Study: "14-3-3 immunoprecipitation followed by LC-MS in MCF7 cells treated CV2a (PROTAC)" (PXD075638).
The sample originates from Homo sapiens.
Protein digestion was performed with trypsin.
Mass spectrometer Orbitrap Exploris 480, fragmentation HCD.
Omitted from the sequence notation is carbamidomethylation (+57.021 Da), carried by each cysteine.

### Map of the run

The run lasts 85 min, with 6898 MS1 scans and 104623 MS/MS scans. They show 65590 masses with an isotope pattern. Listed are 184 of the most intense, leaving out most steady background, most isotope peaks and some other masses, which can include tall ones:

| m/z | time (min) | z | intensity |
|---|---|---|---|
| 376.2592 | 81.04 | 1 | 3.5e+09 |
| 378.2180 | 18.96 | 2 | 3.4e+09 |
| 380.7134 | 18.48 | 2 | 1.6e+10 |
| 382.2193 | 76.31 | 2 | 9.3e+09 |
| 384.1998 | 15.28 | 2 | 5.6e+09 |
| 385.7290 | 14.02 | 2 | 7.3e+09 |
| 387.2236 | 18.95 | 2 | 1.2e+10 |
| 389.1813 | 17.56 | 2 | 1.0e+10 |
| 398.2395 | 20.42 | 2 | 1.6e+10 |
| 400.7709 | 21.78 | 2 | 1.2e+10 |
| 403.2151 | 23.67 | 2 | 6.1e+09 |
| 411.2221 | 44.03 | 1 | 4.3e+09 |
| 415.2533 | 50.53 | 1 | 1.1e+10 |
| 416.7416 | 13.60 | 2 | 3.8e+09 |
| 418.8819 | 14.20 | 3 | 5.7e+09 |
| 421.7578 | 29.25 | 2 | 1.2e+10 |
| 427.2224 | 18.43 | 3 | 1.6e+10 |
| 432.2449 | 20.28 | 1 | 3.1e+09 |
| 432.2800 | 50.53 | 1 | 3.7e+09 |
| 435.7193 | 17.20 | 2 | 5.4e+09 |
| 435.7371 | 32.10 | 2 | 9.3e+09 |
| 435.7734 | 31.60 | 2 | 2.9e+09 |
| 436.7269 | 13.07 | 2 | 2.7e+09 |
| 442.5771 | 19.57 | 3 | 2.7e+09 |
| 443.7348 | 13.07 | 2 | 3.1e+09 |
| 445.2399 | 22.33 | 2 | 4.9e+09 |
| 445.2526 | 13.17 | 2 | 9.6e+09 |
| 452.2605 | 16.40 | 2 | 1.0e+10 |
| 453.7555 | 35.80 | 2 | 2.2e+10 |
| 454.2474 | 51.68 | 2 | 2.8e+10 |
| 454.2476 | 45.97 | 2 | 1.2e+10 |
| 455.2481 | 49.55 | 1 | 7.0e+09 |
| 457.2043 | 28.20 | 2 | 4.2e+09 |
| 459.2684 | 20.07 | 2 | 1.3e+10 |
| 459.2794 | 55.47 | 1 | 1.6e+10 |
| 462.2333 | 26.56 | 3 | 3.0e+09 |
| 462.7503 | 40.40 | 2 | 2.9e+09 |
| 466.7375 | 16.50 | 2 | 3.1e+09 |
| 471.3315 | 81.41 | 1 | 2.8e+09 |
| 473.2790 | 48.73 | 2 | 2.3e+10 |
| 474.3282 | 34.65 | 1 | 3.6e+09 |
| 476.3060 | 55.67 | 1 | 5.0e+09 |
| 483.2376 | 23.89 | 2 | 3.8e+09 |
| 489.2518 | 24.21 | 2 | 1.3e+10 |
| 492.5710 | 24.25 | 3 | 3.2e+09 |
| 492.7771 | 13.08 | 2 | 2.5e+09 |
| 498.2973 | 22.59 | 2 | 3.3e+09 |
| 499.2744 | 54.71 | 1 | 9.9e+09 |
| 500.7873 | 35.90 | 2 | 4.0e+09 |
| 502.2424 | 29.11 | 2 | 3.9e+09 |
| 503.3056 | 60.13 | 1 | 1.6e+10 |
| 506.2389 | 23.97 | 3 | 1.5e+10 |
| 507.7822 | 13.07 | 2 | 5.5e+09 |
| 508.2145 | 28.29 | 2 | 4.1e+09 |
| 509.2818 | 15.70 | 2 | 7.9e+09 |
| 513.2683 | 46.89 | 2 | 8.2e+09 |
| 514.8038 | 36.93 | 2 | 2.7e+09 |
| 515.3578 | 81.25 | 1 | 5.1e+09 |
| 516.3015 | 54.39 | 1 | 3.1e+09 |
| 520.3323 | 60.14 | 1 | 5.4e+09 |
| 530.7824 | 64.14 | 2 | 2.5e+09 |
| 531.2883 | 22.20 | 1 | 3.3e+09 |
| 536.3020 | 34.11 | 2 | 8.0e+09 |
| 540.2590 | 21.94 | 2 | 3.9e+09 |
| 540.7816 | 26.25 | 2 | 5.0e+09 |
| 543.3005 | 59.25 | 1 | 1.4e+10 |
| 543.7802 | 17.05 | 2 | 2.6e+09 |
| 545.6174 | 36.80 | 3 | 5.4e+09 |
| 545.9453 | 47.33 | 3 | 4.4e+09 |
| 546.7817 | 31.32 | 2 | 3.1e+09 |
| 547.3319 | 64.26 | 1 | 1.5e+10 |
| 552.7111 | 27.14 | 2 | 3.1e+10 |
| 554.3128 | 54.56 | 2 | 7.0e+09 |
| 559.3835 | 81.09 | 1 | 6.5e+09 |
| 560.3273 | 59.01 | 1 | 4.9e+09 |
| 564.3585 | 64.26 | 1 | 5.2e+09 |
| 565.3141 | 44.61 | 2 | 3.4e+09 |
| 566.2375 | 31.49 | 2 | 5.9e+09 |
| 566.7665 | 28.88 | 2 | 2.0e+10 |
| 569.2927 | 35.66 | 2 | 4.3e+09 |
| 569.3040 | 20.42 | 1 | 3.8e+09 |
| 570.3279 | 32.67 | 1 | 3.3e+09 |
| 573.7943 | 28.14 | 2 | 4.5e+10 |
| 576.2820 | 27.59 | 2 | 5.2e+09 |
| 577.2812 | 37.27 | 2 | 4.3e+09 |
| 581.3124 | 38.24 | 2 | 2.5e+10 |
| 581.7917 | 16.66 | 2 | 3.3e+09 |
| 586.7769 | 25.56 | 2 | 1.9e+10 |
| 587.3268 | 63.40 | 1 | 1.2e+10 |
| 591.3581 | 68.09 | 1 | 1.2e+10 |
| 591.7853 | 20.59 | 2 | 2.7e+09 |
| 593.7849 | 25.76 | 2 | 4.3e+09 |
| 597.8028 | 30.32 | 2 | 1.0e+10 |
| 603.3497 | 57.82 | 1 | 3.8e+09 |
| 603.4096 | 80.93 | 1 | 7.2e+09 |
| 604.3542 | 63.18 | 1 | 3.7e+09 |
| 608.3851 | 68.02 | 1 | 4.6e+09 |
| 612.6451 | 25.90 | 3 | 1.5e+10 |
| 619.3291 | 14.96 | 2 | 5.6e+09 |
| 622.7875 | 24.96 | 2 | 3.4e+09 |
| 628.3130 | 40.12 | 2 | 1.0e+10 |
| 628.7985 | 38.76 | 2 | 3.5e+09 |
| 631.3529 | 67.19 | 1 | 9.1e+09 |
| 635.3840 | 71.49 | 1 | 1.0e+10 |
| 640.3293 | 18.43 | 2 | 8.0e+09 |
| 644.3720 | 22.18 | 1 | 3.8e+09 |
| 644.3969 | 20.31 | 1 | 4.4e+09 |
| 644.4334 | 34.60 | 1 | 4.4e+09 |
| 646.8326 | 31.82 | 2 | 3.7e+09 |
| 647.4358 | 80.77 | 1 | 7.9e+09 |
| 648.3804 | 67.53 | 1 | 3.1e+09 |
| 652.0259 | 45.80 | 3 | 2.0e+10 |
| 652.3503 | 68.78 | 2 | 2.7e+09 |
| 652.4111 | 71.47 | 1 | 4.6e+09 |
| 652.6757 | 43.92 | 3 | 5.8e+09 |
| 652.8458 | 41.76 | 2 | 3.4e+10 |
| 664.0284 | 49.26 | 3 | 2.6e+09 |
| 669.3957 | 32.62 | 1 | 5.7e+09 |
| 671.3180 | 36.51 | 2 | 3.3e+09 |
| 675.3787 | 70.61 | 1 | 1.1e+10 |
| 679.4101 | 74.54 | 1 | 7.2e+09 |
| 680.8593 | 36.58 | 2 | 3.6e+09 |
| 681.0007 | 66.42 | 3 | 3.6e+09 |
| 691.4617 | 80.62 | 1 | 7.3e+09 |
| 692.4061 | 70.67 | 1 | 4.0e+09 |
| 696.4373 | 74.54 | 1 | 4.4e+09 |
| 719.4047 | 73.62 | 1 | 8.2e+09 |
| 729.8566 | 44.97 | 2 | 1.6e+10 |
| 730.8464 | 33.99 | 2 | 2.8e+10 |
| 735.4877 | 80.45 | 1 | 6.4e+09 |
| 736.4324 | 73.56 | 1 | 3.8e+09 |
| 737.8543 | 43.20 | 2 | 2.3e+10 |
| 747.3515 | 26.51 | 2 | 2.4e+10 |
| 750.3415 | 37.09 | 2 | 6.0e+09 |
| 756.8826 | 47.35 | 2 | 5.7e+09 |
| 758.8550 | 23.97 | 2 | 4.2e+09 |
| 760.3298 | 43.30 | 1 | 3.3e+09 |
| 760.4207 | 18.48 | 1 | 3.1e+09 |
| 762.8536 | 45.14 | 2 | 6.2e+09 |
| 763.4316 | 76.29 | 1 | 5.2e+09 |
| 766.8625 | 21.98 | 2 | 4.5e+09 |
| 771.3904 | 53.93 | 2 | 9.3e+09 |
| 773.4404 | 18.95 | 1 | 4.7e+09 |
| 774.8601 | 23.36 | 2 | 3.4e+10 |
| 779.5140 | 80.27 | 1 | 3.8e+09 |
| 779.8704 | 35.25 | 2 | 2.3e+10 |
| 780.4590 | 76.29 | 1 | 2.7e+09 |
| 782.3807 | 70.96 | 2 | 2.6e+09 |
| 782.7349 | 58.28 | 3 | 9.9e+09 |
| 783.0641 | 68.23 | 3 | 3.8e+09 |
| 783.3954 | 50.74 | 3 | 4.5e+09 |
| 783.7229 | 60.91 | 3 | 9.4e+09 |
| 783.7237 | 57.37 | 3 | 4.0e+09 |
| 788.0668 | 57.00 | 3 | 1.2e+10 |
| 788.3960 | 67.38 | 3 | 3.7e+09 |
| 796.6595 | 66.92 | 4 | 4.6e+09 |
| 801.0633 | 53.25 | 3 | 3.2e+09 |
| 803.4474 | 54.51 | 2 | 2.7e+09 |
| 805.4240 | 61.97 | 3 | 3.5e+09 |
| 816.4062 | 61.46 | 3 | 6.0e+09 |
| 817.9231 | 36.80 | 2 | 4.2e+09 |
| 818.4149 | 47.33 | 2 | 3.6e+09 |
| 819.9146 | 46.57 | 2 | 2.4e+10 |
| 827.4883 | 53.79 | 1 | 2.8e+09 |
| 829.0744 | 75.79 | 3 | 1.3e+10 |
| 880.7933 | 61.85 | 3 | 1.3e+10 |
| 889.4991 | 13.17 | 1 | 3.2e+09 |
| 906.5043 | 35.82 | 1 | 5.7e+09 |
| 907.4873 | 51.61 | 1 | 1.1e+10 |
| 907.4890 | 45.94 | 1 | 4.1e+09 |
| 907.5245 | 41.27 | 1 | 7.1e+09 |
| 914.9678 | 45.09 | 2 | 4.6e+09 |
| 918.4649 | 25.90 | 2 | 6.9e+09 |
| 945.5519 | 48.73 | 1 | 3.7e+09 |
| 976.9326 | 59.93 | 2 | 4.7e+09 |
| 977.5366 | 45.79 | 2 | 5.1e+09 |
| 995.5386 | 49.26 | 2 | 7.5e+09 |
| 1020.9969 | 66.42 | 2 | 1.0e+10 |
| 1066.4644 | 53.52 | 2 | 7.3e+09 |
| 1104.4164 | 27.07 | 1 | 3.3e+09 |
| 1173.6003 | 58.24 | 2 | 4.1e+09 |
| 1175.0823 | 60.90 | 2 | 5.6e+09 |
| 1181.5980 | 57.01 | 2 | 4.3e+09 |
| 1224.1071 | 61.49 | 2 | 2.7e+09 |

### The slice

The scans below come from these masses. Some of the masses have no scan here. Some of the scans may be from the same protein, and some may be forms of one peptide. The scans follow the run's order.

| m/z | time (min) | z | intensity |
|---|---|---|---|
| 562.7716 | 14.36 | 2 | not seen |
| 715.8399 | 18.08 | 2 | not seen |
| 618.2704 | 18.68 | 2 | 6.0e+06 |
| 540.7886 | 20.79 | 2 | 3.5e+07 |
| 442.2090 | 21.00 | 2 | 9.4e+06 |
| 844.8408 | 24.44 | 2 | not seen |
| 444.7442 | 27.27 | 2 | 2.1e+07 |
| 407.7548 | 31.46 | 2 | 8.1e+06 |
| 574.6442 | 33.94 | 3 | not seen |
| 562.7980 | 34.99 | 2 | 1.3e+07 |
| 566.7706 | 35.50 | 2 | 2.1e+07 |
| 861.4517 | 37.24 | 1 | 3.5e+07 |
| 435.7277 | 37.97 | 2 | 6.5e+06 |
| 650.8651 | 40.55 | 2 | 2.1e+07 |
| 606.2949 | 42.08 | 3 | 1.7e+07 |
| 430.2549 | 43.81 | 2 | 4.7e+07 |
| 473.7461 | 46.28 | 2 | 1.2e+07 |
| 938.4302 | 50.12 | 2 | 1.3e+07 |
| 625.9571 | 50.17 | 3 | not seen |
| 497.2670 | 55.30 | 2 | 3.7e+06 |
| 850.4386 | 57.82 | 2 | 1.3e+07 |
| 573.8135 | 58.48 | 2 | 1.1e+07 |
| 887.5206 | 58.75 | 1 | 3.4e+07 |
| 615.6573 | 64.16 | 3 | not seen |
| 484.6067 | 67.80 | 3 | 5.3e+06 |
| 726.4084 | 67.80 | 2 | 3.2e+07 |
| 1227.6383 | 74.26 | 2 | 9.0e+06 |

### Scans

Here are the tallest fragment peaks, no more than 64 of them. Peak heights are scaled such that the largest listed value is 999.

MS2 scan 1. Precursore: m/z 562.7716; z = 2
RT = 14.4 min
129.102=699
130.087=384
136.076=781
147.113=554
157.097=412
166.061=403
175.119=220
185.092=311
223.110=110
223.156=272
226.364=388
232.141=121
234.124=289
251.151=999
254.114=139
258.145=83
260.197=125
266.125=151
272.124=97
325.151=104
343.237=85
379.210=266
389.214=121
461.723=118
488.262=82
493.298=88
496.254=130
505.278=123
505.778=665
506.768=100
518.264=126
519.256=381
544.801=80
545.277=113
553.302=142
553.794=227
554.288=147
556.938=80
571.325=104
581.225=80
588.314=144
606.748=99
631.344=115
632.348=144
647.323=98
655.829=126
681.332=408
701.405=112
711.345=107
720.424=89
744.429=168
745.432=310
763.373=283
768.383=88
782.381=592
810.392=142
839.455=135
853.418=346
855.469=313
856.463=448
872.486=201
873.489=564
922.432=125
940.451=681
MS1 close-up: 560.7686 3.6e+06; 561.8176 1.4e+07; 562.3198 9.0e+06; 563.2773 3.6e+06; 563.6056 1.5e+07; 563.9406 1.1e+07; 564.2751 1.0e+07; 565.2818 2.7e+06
Identified fragments: 940.451 is y9, 782.381 is y7, 157.097 is a2, 681.332 is y6, 519.256 is y10^2, 853.418 is y8, 185.092 is b2, 175.119 is y1, 254.114 is b3-H2O, 496.254 is y4, 922.432 is y9-H2O, 461.723 is y9-H2O^2, 325.151 is b4-H2O, 272.124 is b3
Shortlist: {"SPSATGQSSFR": "99%"}
From: Microtubule-associated serine/threonine-protein kinase 4 (MAST4, O15021)
Probable second peptide in the scan: LHQLLENQK (2+, m/z 561.82): 147.113 is y1, 251.151 is b2, 379.210 is b3, 389.214 is y3, 631.344 is y5, 744.429 is y6, 872.486 is y7

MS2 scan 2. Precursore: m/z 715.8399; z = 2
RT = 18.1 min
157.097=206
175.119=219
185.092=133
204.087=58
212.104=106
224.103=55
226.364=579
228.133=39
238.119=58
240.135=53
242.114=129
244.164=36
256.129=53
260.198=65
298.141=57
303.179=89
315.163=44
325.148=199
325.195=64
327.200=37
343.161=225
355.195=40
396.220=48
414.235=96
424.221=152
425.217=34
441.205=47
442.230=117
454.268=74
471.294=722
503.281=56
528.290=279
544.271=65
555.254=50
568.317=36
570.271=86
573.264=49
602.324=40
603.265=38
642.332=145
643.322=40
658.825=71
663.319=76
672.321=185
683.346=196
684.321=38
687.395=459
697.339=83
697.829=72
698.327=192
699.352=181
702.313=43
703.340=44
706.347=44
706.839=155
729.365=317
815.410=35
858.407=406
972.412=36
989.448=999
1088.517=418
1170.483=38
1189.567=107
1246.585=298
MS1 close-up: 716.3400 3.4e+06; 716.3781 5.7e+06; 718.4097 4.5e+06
Identified fragments: 989.448 is y8, 1088.517 is y9, 858.407 is y7, 729.365 is y6, 1246.585 is y11, 528.290 is y4, 343.161 is b4, 175.119 is y1, 157.097 is a2, 325.148 is b4-H2O, 672.321 is y12^2, 706.839 is precursor-H2O^2, 424.221 is b5-H2O, 642.332 is y5, 185.092 is b2, 242.114 is b3, 442.230 is b5, 1189.567 is y10, 212.104 is internal-NP, 414.235 is a5, 303.179 is y2, 663.319 is y12-H2O^2, 238.119 is internal-PGT-H2O, 224.103 is b3-H2O, 256.129 is internal-PGT, 702.313 is b7, 972.412 is y8-NH3
Shortlist: {"SPGTVMESNPQQR": "99%"}
From: Microtubule-associated serine/threonine-protein kinase 4 (MAST4, O15021)

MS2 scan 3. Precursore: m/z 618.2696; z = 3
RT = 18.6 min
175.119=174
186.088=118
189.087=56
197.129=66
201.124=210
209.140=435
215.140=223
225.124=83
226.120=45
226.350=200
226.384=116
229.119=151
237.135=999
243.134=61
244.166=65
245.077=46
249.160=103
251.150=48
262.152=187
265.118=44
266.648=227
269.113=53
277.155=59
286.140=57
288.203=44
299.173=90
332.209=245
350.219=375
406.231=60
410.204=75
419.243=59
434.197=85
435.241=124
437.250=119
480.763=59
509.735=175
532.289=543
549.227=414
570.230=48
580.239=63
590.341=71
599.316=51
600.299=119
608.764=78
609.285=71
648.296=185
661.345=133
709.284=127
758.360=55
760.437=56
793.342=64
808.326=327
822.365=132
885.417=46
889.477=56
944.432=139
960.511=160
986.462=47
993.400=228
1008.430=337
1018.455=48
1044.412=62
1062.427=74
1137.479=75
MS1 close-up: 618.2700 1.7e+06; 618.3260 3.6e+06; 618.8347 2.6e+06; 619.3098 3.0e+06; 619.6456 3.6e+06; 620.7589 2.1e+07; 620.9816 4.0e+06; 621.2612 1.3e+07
Identified fragments: 532.289 is y4, 266.648 is y4^2, 175.119 is y1, 709.284 is b13^2, 1062.427 is b10, 1044.412 is b10-H2O, 189.087 is a2
Shortlist: {"ESVKSEDGDDEEPPYR via the M+1 peak": "65%", "something else": "35%"}
From: SAM and SH3 domain-containing protein 1 (SASH1, O94885), if the peptide is right

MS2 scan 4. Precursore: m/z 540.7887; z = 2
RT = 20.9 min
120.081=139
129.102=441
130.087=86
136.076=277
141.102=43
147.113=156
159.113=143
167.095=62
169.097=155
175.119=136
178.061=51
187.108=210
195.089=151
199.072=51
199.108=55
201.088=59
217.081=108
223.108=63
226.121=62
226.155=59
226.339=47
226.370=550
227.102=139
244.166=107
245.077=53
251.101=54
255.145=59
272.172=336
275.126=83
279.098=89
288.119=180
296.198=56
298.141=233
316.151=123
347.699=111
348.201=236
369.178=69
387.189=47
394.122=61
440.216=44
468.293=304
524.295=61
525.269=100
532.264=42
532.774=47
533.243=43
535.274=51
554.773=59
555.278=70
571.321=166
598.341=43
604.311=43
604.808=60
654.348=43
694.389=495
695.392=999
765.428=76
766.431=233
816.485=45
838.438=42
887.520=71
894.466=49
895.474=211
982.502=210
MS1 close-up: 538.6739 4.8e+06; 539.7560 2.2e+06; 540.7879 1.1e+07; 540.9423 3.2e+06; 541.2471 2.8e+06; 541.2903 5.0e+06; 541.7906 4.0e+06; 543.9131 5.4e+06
Identified fragments: 694.389 is y6, 272.172 is y2, 468.293 is y4, 298.141 is b3-H2O, 187.108 is b2, 288.119 is internal-SEA, 169.097 is b2-H2O, 159.113 is a2, 175.119 is y1, 316.151 is b3, 347.699 is y6^2, 765.428 is y7, 369.178 is b4-H2O, 255.145 is y2-NH3, 894.466 is y8, 387.189 is b4
Shortlist: {"VSEAPEPVPR": "99%"}
From: Microtubule-associated serine/threonine-protein kinase 4 (MAST4, O15021)

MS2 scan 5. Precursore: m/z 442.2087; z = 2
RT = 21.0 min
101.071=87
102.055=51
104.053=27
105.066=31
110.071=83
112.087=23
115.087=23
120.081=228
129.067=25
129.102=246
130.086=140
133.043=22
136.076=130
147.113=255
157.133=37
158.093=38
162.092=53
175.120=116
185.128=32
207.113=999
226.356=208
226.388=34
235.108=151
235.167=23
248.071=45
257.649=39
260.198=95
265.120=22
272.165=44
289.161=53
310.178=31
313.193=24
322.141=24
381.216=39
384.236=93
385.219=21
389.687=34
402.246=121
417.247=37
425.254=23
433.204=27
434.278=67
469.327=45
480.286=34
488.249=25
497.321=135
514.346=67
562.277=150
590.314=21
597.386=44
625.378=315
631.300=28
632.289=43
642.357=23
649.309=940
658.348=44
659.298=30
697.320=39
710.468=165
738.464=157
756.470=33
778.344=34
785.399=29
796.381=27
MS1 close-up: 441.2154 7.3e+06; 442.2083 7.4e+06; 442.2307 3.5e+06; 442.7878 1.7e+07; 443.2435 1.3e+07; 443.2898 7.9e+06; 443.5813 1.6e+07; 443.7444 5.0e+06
Identified fragments: 207.113 is a2, 649.309 is y5, 120.081 is immonium F, 235.108 is b2, 562.277 is y4, 402.246 is y3, 175.120 is y1, 384.236 is y3-H2O, 289.161 is y2, 248.071 is internal-SC, 632.289 is y5-NH3, 158.093 is y1-NH3, 389.687 is y6-H2O^2, 631.300 is y5-H2O, 433.204 is precursor-H2O^2, 796.381 is y6, 322.141 is b3, 112.087 is immonium R-NH3, 133.043 is immonium C(cam), 385.219 is y3-NH3
Shortlist: {"SFSCLNR": "99%"}
From: Microtubule-associated serine/threonine-protein kinase 4 (MAST4, O15021)

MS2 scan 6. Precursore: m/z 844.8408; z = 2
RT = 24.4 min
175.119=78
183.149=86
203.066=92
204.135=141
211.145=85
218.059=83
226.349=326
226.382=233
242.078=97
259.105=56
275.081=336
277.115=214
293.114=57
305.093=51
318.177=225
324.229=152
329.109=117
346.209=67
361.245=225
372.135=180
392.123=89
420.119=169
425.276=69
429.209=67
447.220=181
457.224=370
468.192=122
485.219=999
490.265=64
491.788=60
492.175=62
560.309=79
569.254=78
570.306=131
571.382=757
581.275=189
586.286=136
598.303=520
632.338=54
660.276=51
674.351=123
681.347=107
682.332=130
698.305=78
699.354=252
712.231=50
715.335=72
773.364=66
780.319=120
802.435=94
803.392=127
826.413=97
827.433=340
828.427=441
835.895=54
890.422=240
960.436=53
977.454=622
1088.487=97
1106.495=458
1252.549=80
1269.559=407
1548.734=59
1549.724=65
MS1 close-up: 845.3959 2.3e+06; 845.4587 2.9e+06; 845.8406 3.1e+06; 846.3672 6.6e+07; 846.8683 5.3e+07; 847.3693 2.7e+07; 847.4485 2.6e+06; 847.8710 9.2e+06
Identified fragments: 977.454 is y9, 1106.495 is y10, 1269.559 is y11, 890.422 is y8, 318.177 is y3, 447.220 is y4, 420.119 is b4, 204.135 is y2, 803.392 is y7, 674.351 is y6, 1088.487 is y10-H2O, 242.078 is b3-H2O, 203.066 is b2, 392.123 is a4, 560.309 is y5, 429.209 is y4-H2O, 960.436 is y9-NH3, 305.093 is internal-SGC, 712.231 is b6
Shortlist: {"DSGCYESSENLENGK": "99%"}
From: SAM and SH3 domain-containing protein 1 (SASH1, O94885)

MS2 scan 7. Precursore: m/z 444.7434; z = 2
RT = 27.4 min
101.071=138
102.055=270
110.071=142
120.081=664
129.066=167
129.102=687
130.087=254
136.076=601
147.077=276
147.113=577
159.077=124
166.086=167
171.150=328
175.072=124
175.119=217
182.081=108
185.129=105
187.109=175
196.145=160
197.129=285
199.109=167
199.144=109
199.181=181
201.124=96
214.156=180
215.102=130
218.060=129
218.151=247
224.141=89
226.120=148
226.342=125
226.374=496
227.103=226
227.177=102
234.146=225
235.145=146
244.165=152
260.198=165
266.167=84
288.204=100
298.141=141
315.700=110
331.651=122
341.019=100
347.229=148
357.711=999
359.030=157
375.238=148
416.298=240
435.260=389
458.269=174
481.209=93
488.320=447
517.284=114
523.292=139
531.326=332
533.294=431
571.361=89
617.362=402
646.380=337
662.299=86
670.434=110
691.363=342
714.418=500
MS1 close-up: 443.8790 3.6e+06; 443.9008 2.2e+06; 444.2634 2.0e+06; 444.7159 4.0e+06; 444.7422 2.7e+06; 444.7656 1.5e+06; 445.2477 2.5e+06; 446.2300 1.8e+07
Identified fragments: 357.711 is y6^2, 714.418 is y6, 488.320 is y4, 617.362 is y5, 147.077 is a2, 102.055 is immonium E, 175.119 is y1, 375.238 is y3, 175.072 is b2, 288.204 is y2
Shortlist: {"SSPEISLR": "99%"}
From: Bridge-like lipid transfer protein family member 3B (BLTP3B, A0JNW5)

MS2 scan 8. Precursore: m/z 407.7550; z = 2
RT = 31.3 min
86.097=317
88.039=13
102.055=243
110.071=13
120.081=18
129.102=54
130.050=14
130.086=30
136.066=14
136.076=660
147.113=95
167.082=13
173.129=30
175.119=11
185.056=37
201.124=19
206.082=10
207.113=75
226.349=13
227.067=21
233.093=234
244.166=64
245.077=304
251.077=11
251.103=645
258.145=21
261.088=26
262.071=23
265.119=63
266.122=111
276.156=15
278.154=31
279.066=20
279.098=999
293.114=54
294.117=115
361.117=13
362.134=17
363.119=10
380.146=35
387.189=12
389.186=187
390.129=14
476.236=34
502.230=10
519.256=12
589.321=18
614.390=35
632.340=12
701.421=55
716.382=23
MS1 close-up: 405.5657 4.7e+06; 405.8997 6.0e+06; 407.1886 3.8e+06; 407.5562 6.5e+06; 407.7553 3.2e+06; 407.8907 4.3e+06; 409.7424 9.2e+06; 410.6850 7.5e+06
Identified fragments: 86.097 is immonium L/I, 147.113 is y1, 244.166 is y2, 701.421 is y7, 129.102 is y1-H2O, 614.390 is y6, 130.086 is y1-NH3, 173.129 is a2, 201.124 is b2
Shortlist: {"LSSGLLPK": "90%"}
From: Microtubule-associated serine/threonine-protein kinase 4 (MAST4, O15021)

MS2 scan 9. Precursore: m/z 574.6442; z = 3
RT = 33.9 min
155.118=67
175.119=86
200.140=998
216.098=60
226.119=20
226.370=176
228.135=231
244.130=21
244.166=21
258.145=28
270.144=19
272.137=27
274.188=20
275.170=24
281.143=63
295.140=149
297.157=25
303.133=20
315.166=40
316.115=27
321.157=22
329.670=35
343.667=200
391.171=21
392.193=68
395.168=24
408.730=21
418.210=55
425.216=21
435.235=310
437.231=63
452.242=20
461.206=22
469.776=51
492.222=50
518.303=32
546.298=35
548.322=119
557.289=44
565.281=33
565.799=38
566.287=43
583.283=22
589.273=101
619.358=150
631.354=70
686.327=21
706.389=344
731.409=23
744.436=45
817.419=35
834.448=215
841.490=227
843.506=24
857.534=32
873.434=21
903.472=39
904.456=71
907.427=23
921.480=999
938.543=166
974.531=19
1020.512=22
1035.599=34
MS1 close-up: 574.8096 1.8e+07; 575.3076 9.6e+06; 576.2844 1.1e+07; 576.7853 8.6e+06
Identified fragments: 228.135 is internal-LGG, 841.490 is y9, 343.667 is b6^2, 938.543 is y10, 295.140 is b5^2, 589.273 is b5, 175.119 is y1, 631.354 is y7, 392.193 is b7^2, 216.098 is internal-GGT, 469.776 is y10^2, 492.222 is b4, 744.436 is y8, 1035.599 is y11, 518.303 is y11^2, 395.168 is b3, 686.327 is b6
Shortlist: {"EHQPPPPPPLGGTLGAR via the M+1 peak": "98%"}
From: Microtubule-associated serine/threonine-protein kinase 4 (MAST4, O15021)

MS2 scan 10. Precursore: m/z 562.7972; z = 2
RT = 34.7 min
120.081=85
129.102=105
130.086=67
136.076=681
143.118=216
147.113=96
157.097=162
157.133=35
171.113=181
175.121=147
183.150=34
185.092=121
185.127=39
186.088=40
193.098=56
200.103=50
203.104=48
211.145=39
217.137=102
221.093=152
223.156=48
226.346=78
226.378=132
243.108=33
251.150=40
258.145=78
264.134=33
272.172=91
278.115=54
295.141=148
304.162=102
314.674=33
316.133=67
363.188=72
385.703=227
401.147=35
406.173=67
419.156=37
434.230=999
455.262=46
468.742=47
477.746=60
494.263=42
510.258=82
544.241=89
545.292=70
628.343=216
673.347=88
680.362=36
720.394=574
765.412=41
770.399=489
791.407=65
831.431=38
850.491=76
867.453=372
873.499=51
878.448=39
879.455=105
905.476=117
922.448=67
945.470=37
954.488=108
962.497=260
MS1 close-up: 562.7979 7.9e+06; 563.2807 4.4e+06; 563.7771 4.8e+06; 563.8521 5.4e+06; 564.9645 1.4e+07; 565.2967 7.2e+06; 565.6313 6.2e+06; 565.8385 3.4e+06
Identified fragments: 434.230 is y7^2, 770.399 is y6, 867.453 is y7, 385.703 is y6^2, 143.118 is a2, 171.113 is b2, 175.121 is y1, 954.488 is y8, 272.172 is y2, 673.347 is y5, 258.145 is b3, 545.292 is y4, 477.746 is y8^2, 468.742 is y8-H2O^2
Shortlist: {"GLSPPQCLPR": "99%"}
From: SAM and SH3 domain-containing protein 1 (SASH1, O94885)

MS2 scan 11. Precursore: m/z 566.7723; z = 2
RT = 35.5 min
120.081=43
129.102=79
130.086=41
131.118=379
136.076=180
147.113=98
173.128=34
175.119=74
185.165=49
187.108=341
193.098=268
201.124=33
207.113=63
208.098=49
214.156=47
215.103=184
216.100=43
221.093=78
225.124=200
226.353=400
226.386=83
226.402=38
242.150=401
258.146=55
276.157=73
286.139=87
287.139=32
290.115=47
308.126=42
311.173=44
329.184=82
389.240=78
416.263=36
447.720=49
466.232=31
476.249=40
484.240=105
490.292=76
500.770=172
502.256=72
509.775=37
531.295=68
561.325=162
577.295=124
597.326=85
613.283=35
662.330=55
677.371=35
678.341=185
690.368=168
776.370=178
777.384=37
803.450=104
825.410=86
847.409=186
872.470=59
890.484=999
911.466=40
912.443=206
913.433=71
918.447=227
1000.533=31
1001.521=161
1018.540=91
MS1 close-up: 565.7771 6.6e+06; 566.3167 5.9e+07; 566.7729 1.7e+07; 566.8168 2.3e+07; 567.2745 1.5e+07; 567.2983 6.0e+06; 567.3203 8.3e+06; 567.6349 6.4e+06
Identified fragments: 187.108 is a2, 918.447 is y8, 847.409 is y7, 215.103 is b2, 776.370 is y6, 286.139 is b3, 175.119 is y1, 531.295 is y4, 258.146 is a3, 662.330 is y5, 416.263 is y3
Shortlist: {"DVAANMDQIR": "99%"}
From: SAM and SH3 domain-containing protein 1 (SASH1, O94885)
Probable second peptide in the scan: IQSLEATIEK (2+, m/z 566.32): 147.113 is y1, 242.150 is b2, 276.157 is y2, 329.184 is b3, 389.240 is y3, 490.292 is y4, 561.325 is y5, 690.368 is y6, 803.450 is y7, 890.484 is y8, 1018.540 is y9

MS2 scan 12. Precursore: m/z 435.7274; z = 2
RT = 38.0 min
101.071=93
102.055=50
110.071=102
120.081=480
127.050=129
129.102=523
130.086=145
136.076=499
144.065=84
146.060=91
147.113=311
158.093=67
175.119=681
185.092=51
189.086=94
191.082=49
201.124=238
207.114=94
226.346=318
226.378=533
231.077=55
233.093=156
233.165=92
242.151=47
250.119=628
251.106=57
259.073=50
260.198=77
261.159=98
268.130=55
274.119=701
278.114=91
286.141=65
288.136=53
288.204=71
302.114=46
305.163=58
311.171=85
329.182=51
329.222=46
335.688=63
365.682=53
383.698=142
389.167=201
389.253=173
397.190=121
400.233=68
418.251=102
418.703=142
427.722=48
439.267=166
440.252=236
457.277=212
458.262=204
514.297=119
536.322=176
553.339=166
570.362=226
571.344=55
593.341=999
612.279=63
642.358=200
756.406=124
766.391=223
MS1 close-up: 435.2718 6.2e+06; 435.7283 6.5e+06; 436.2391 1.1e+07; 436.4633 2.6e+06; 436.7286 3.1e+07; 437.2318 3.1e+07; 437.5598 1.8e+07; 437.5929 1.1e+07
Identified fragments: 593.341 is y5, 175.119 is y1, 250.119 is a2, 136.076 is immonium Y, 120.081 is immonium F, 536.322 is y4, 389.253 is y3, 756.406 is y6, 278.114 is b2, 288.204 is y2, 158.093 is y1-NH3
Shortlist: {"NYGFTIR": "99%"}
From: Microtubule-associated serine/threonine-protein kinase 4 (MAST4, O15021)

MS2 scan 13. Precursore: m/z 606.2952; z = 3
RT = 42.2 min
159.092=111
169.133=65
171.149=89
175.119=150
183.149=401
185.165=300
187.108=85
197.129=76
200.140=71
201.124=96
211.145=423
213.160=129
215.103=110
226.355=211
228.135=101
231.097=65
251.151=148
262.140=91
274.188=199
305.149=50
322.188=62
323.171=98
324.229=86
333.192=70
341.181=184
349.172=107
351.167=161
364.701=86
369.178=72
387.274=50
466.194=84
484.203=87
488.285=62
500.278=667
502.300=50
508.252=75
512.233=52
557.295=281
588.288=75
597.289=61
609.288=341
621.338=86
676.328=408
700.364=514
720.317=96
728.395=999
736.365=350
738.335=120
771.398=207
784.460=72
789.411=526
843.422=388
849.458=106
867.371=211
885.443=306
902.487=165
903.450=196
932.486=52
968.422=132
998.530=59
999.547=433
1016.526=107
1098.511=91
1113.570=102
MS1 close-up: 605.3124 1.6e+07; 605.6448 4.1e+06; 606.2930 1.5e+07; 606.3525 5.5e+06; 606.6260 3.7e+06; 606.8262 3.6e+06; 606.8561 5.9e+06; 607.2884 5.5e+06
Identified fragments: 736.365 is b7, 609.288 is y5, 867.371 is y7, 251.151 is b2, 968.422 is y8, 738.335 is y6, 349.172 is y3, 720.317 is y6-H2O, 262.140 is y2, 621.338 is b6, 508.252 is b5, 322.188 is b3, 932.486 is b9-H2O, 512.233 is y4, 305.149 is y5^2
Shortlist: {"LHAEGIDLTEEPYSDK": "90%"}
From: SAM and SH3 domain-containing protein 1 (SASH1, O94885)

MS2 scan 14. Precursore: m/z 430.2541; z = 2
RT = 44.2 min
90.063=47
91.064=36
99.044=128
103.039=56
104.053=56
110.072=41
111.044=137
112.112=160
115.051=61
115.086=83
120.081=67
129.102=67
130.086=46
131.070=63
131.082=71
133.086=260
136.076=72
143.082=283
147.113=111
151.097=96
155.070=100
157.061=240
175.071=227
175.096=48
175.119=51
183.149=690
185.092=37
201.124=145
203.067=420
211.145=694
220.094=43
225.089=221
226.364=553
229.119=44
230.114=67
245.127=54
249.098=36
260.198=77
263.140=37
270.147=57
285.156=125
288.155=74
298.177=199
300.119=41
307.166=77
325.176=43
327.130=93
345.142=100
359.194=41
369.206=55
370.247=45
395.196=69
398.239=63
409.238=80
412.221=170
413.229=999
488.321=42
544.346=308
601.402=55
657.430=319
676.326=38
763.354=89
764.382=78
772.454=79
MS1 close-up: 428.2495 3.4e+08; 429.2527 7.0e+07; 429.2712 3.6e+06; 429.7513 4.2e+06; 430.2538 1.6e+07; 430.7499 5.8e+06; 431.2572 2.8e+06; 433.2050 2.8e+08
Identified fragments: 203.067 is b2, 657.430 is y6, 544.346 is y5, 175.071 is a2, 147.113 is y1, 772.454 is y7, 260.198 is y2, 288.155 is a3, 129.102 is y1-H2O, 130.086 is y1-NH3
Shortlist: {"SDLAGRLK": "95%"}
From: Bridge-like lipid transfer protein family member 3B (BLTP3B, A0JNW5)

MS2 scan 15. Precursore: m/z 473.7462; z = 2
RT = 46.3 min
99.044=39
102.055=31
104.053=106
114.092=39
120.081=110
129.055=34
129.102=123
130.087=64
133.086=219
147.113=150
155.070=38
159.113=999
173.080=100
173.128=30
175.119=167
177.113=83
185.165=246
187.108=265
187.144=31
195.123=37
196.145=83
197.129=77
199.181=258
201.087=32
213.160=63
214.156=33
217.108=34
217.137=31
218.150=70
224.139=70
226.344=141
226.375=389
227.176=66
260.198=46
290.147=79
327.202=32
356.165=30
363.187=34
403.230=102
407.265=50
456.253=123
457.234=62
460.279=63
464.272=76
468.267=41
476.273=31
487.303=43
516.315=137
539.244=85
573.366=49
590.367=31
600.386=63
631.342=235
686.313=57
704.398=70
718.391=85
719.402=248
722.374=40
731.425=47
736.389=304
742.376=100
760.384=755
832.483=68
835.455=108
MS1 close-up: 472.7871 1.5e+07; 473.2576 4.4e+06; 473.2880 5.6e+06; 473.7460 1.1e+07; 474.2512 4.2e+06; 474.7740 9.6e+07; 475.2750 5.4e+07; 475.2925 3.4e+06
Identified fragments: 159.113 is a2, 760.384 is y6, 187.108 is b2, 631.342 is y5, 175.119 is y1, 516.315 is y4, 403.230 is y3, 742.376 is y6-H2O, 290.147 is y2, 102.055 is immonium E
Shortlist: {"SVEDLLDR": "99%"}
From: SAM and SH3 domain-containing protein 1 (SASH1, O94885)

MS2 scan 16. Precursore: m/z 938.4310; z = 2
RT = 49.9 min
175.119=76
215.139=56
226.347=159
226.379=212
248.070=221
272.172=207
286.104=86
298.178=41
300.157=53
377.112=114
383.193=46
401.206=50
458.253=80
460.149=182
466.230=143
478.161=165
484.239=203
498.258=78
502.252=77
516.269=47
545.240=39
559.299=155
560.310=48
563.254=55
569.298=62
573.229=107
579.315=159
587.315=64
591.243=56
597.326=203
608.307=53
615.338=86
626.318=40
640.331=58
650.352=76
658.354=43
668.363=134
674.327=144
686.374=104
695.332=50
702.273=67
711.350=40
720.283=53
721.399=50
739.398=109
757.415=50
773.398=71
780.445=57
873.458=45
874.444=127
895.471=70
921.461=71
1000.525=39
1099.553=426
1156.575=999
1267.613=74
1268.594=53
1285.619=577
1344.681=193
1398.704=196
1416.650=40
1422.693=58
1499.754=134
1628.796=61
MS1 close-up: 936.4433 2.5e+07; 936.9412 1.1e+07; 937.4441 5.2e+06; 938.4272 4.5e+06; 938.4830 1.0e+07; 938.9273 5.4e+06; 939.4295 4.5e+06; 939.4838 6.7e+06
Identified fragments: 1156.575 is y10, 1285.619 is y11, 1099.553 is y9, 248.070 is b2, 272.172 is y2, 1398.704 is y12, 460.149 is b4-H2O, 478.161 is b4, 559.299 is y4, 674.327 is y5, 1499.754 is y13, 874.444 is y7, 377.112 is b3, 573.229 is b5-H2O, 458.253 is y3, 175.119 is y1, 1267.613 is y11-H2O, 773.398 is y6, 702.273 is b6-H2O, 1628.796 is y14, 591.243 is b5, 215.139 is internal-TL, 563.254 is a5, 300.157 is internal-LEG, 720.283 is b6, 1268.594 is y11-NH3, 401.206 is internal-TLEG
Shortlist: {"SCETLEGPQTVDTWPR": "99%"}
From: SAM and SH3 domain-containing protein 1 (SASH1, O94885)

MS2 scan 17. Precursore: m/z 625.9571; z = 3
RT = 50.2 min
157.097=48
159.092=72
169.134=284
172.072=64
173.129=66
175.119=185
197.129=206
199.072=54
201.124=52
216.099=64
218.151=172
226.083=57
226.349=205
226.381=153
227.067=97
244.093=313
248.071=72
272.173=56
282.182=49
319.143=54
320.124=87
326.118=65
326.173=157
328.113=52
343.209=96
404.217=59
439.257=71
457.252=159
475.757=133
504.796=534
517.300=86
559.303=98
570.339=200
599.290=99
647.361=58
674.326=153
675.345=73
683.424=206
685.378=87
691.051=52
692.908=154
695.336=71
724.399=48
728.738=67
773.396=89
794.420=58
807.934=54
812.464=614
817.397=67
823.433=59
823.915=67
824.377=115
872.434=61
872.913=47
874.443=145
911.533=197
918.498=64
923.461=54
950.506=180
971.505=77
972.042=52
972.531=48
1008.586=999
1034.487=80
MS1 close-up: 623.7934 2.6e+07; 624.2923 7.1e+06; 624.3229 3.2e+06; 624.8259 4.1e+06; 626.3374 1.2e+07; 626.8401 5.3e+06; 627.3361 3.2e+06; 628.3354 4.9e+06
Same neutral mass as scan 16, in a different charge state and at about the same time. Recurring here: that scan's b2, y1, y2, y4, y5, y6 and y7.
Identified fragments: 175.119 is y1, 674.326 is y5, 874.443 is y7, 559.303 is y4, 773.396 is y6, 159.092 is immonium W, 248.071 is b2, 272.173 is y2
Shortlist: {"SCETLEGPQTVDTWPR": "90%"}
From: SAM and SH3 domain-containing protein 1 (SASH1, O94885)
Probable second peptide in the scan: DQPVELLNPAR (2+, m/z 626.34): 244.093 is b2, 343.209 is y3, 457.252 is y4, 570.339 is y5, 683.424 is y6, 812.464 is y7, 911.533 is y8, 1008.586 is y9

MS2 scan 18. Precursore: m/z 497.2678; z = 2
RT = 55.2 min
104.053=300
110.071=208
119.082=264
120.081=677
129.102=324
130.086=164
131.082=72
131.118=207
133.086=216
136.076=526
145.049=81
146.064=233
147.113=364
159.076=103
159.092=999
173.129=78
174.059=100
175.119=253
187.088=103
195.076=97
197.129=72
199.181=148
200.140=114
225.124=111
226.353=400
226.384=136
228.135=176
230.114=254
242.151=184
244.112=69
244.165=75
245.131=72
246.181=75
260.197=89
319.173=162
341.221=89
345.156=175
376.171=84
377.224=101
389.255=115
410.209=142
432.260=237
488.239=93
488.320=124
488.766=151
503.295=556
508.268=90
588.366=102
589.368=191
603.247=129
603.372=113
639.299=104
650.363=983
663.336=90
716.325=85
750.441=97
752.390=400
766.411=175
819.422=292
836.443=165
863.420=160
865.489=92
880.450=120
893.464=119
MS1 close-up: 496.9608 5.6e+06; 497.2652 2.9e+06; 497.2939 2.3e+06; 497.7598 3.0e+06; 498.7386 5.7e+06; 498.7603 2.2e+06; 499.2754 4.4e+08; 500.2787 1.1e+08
Identified fragments: 752.390 is y6, 147.113 is y1, 129.102 is y1-H2O, 104.053 is immonium M, 242.151 is b2, 130.086 is y1-NH3, 863.420 is y7-NH3, 880.450 is y7, 225.124 is b2-NH3, 639.299 is y5, 377.224 is y3, 508.268 is y4, 246.181 is y2
Shortlist: {"IQLMMMVK": "99%"}
From: SAM and SH3 domain-containing protein 1 (SASH1, O94885)
Probable second peptide in the scan: TGWFALGSR (2+, m/z 497.76): 159.076 is b2, 175.119 is y1, 319.173 is y3, 345.156 is b3, 432.260 is y4, 503.295 is y5, 650.363 is y6, 836.443 is y7, 893.464 is y8

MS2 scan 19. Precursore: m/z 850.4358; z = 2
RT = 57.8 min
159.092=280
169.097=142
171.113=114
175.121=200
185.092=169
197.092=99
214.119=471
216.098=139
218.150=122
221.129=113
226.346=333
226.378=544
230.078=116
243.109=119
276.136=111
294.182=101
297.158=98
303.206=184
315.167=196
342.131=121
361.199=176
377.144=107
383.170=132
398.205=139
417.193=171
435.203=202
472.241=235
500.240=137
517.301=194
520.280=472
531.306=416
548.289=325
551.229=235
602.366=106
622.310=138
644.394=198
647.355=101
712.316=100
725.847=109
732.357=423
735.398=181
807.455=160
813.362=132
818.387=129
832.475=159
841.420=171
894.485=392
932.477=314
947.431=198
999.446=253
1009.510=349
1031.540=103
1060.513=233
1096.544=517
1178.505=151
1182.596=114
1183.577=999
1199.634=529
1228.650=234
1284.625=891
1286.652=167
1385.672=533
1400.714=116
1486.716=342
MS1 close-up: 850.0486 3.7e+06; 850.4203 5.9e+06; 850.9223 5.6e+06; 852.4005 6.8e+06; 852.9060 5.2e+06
Identified fragments: 1199.634 is y11, 520.280 is y4, 732.357 is y6, 932.477 is y8, 841.420 is precursor-NH3^2, 1286.652 is y12, 500.240 is b5, 1400.714 is y13, 1182.596 is y11-NH3, 171.113 is b2, 1031.540 is y9, 294.182 is y2
Shortlist: {"GLQNSPAVSLPDPEFK via the M+1 peak": "95%"}
From: Microtubule-associated serine/threonine-protein kinase 4 (MAST4, O15021)

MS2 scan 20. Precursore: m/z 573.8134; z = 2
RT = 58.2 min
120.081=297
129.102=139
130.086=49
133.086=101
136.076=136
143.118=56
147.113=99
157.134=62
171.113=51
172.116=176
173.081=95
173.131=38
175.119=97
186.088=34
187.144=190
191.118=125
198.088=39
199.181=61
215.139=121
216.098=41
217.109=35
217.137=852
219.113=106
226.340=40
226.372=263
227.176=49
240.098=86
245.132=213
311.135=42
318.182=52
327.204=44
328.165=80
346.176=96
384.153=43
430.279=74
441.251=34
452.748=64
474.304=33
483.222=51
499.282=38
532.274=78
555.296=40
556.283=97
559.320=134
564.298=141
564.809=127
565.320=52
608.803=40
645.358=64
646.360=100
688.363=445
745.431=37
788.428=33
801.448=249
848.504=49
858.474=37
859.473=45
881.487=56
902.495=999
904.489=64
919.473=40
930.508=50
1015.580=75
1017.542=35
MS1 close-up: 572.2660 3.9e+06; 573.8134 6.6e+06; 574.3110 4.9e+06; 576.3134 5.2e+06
Identified fragments: 902.495 is y8, 217.137 is a2, 688.363 is y6, 801.448 is y7, 245.132 is b2, 187.144 is internal-IT-CO, 559.320 is y5, 564.809 is precursor-H2O^2, 215.139 is internal-IT, 175.119 is y1, 346.176 is b3, 328.165 is b3-H2O, 1015.580 is y9, 430.279 is y4, 318.182 is a3, 441.251 is b4-H2O
Shortlist: {"MITIEEALAR": "99%"}
From: SAM and SH3 domain-containing protein 1 (SASH1, O94885)

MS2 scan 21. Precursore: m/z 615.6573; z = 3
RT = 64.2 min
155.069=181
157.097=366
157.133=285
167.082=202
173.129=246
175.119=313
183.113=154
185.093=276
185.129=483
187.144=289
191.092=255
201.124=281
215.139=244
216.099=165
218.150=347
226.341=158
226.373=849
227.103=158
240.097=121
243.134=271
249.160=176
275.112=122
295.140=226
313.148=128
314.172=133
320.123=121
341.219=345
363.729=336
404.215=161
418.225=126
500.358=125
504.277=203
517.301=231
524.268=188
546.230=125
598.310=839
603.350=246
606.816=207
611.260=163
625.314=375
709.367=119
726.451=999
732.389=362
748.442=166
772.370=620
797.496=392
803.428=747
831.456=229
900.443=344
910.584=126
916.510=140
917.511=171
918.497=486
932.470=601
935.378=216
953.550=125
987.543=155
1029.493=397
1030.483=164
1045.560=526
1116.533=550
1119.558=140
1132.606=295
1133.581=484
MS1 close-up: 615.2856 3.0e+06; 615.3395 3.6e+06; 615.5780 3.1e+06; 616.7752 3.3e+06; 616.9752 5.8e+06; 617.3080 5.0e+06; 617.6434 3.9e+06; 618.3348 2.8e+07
Identified fragments: 726.451 is y6, 797.496 is y7, 363.729 is y6^2, 175.119 is y1, 935.378 is b8, 1030.483 is b9-H2O, 910.584 is y8, 500.358 is y4, 546.230 is b5
Shortlist: {"QVCGTPEYIAPEVILR": "90%"}
From: Microtubule-associated serine/threonine-protein kinase 4 (MAST4, O15021) (or a close relative)

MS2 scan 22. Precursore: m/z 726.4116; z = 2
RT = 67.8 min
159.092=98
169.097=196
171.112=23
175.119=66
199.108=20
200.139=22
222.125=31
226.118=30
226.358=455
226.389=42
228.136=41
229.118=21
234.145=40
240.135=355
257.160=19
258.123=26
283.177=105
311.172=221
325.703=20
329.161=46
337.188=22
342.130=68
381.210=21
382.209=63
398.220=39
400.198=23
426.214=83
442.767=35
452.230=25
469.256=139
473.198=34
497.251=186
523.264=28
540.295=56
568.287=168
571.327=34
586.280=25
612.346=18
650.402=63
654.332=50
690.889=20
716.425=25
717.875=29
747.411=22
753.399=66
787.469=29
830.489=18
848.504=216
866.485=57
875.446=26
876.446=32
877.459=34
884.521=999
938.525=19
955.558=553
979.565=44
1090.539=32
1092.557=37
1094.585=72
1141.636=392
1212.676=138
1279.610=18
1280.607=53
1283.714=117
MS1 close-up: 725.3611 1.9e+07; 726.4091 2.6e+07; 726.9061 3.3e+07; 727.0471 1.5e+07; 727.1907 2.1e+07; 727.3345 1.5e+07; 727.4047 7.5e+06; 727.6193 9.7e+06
Identified fragments: 884.521 is y8, 955.558 is y9, 1141.636 is y10, 240.135 is b3, 311.172 is b4, 169.097 is b2, 497.251 is b5, 568.287 is b6, 469.256 is a5, 1212.676 is y11, 1283.714 is y12, 283.177 is a4, 159.092 is immonium W, 426.214 is internal-PAAW, 175.119 is y1, 540.295 is a6, 329.161 is internal-AAW, 442.767 is y8^2, 571.327 is y10^2, 222.125 is b3-H2O, 787.469 is y7, 258.123 is internal-AW, 716.425 is y6, 400.198 is internal-AAWA, 690.889 is y13^2, 938.525 is y9-NH3
Shortlist: {"APAAWAPASVLLER": "90%"}
From: Microtubule-associated serine/threonine-protein kinase 4 (MAST4, O15021)
Probable second peptide in the scan: DNKDLIVCLFSK (2+, m/z 726.38): 234.145 is y2, 473.198 is b4, 586.280 is b5, 654.332 is y5, 753.399 is y6, 866.485 is y7, 979.565 is y8

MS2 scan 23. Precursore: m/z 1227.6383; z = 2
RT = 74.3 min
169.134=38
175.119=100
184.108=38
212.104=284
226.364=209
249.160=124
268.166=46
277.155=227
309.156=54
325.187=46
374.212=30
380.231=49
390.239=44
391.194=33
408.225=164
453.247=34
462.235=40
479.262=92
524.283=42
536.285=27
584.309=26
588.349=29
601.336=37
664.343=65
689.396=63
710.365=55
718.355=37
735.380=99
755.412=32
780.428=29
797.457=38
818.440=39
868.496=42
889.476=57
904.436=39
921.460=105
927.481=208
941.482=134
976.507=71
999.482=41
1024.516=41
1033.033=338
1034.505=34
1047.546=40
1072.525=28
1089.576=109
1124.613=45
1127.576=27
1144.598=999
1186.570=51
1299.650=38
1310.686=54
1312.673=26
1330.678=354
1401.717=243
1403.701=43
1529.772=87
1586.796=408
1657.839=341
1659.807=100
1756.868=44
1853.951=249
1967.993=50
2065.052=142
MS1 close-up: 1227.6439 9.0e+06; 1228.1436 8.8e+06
Identified fragments: 1144.598 is y11, 1586.796 is y15, 1330.678 is y12, 1657.839 is y16, 1033.033 is y20^2, 212.104 is internal-PN, 1853.951 is y18, 1401.717 is y13, 277.155 is b2, 927.481 is y18^2, 408.225 is internal-PNPV, 2065.052 is y20, 249.160 is a2, 1089.576 is y21^2, 175.119 is y1, 479.262 is internal-PNPVA, 1529.772 is y14, 976.507 is y9, 689.396 is y6, 889.476 is y8, 1310.686 is b12, 309.156 is internal-PNP, 1967.993 is y19, 325.187 is internal-LPN, 268.166 is internal-PVA, 1124.613 is b11, 390.239 is b3, 868.496 is b8, 524.283 is internal-PVAGQA, 1024.516 is y20-NH3^2, 1047.546 is y10, 818.440 is y7, 184.108 is internal-PN-CO, 797.457 is b7, 601.336 is b5, 453.247 is internal-PVAGQ, 588.349 is y5, 780.428 is b7-NH3, 1127.576 is y11-NH3, 536.285 is internal-PNPVAG, 1312.673 is y12-H2O, 584.309 is b5-NH3
Shortlist: {"YLLPNPVAGQAWPASAETSNLVR": "99%"}
From: Microtubule-associated serine/threonine-protein kinase 4 (MAST4, O15021)

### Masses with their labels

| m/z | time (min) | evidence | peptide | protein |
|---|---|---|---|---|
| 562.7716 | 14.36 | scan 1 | SPSATGQSSFR | MAST4 |
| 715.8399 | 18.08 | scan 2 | SPGTVMESNPQQR | MAST4 |
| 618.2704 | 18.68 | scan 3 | ESVKSEDGDDEEPPYR via the M+1 peak (uncertain) | SASH1, if the peptide is right |
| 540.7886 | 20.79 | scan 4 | VSEAPEPVPR | MAST4 |
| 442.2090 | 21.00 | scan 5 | SFSCLNR | MAST4 |
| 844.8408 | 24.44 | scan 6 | DSGCYESSENLENGK | SASH1 |
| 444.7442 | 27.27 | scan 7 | SSPEISLR | BLTP3B |
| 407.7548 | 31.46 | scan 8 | LSSGLLPK | MAST4 |
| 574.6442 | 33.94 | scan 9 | EHQPPPPPPLGGTLGAR via the M+1 peak | MAST4 |
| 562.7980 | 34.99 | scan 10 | GLSPPQCLPR | SASH1 |
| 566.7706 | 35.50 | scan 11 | DVAANMDQIR | SASH1 |
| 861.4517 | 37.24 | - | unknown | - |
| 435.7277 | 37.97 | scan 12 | NYGFTIR | MAST4 |
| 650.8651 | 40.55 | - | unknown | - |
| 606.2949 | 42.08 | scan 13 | LHAEGIDLTEEPYSDK | SASH1 |
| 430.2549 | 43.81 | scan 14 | SDLAGRLK | BLTP3B |
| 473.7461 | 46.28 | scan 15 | SVEDLLDR | SASH1 |
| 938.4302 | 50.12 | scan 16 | SCETLEGPQTVDTWPR | SASH1 |
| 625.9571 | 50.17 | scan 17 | SCETLEGPQTVDTWPR | SASH1 |
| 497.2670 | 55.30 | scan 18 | IQLMMMVK | SASH1 |
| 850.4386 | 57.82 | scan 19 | GLQNSPAVSLPDPEFK via the M+1 peak | MAST4 |
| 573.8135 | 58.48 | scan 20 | MITIEEALAR | SASH1 |
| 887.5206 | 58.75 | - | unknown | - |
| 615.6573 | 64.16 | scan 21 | QVCGTPEYIAPEVILR | MAST4 (or a close relative) |
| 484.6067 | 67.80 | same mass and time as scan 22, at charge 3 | APAAWAPASVLLER | MAST4 |
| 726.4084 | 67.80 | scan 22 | APAAWAPASVLLER | MAST4 |
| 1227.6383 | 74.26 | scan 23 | YLLPNPVAGQAWPASAETSNLVR | MAST4 |

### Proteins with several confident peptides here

- Scans 1, 2, 4, 5, 8, 9, 12, 19, 21, 22 and 23: 11 peptides of Microtubule-associated serine/threonine-protein kinase 4 (MAST4, O15021). These scans cover residues 5-14, 60-90, 175-197, 742-757, 971-978, 1150-1156, 1283-1289, 1882-1897, 1909-1921 and 2440-2450 of its 2623 residues. 1 of the peptides could also come from a close relative.
- Scans 6, 10, 11, 13, 15, 16, 17, 18 and 20: 8 peptides of SAM and SH3 domain-containing protein 1 (SASH1, O94885). These scans cover residues 190-197, 200-209, 637-644, 724-738, 821-836, 921-930, 1101-1116 and 1140-1149 of its 1247 residues. Scan 3 may belong here too.
- Scans 7 and 14: 2 peptides of Bridge-like lipid transfer protein family member 3B (BLTP3B, A0JNW5). These scans cover residues 757-764 and 1251-1258 of its 1464 residues.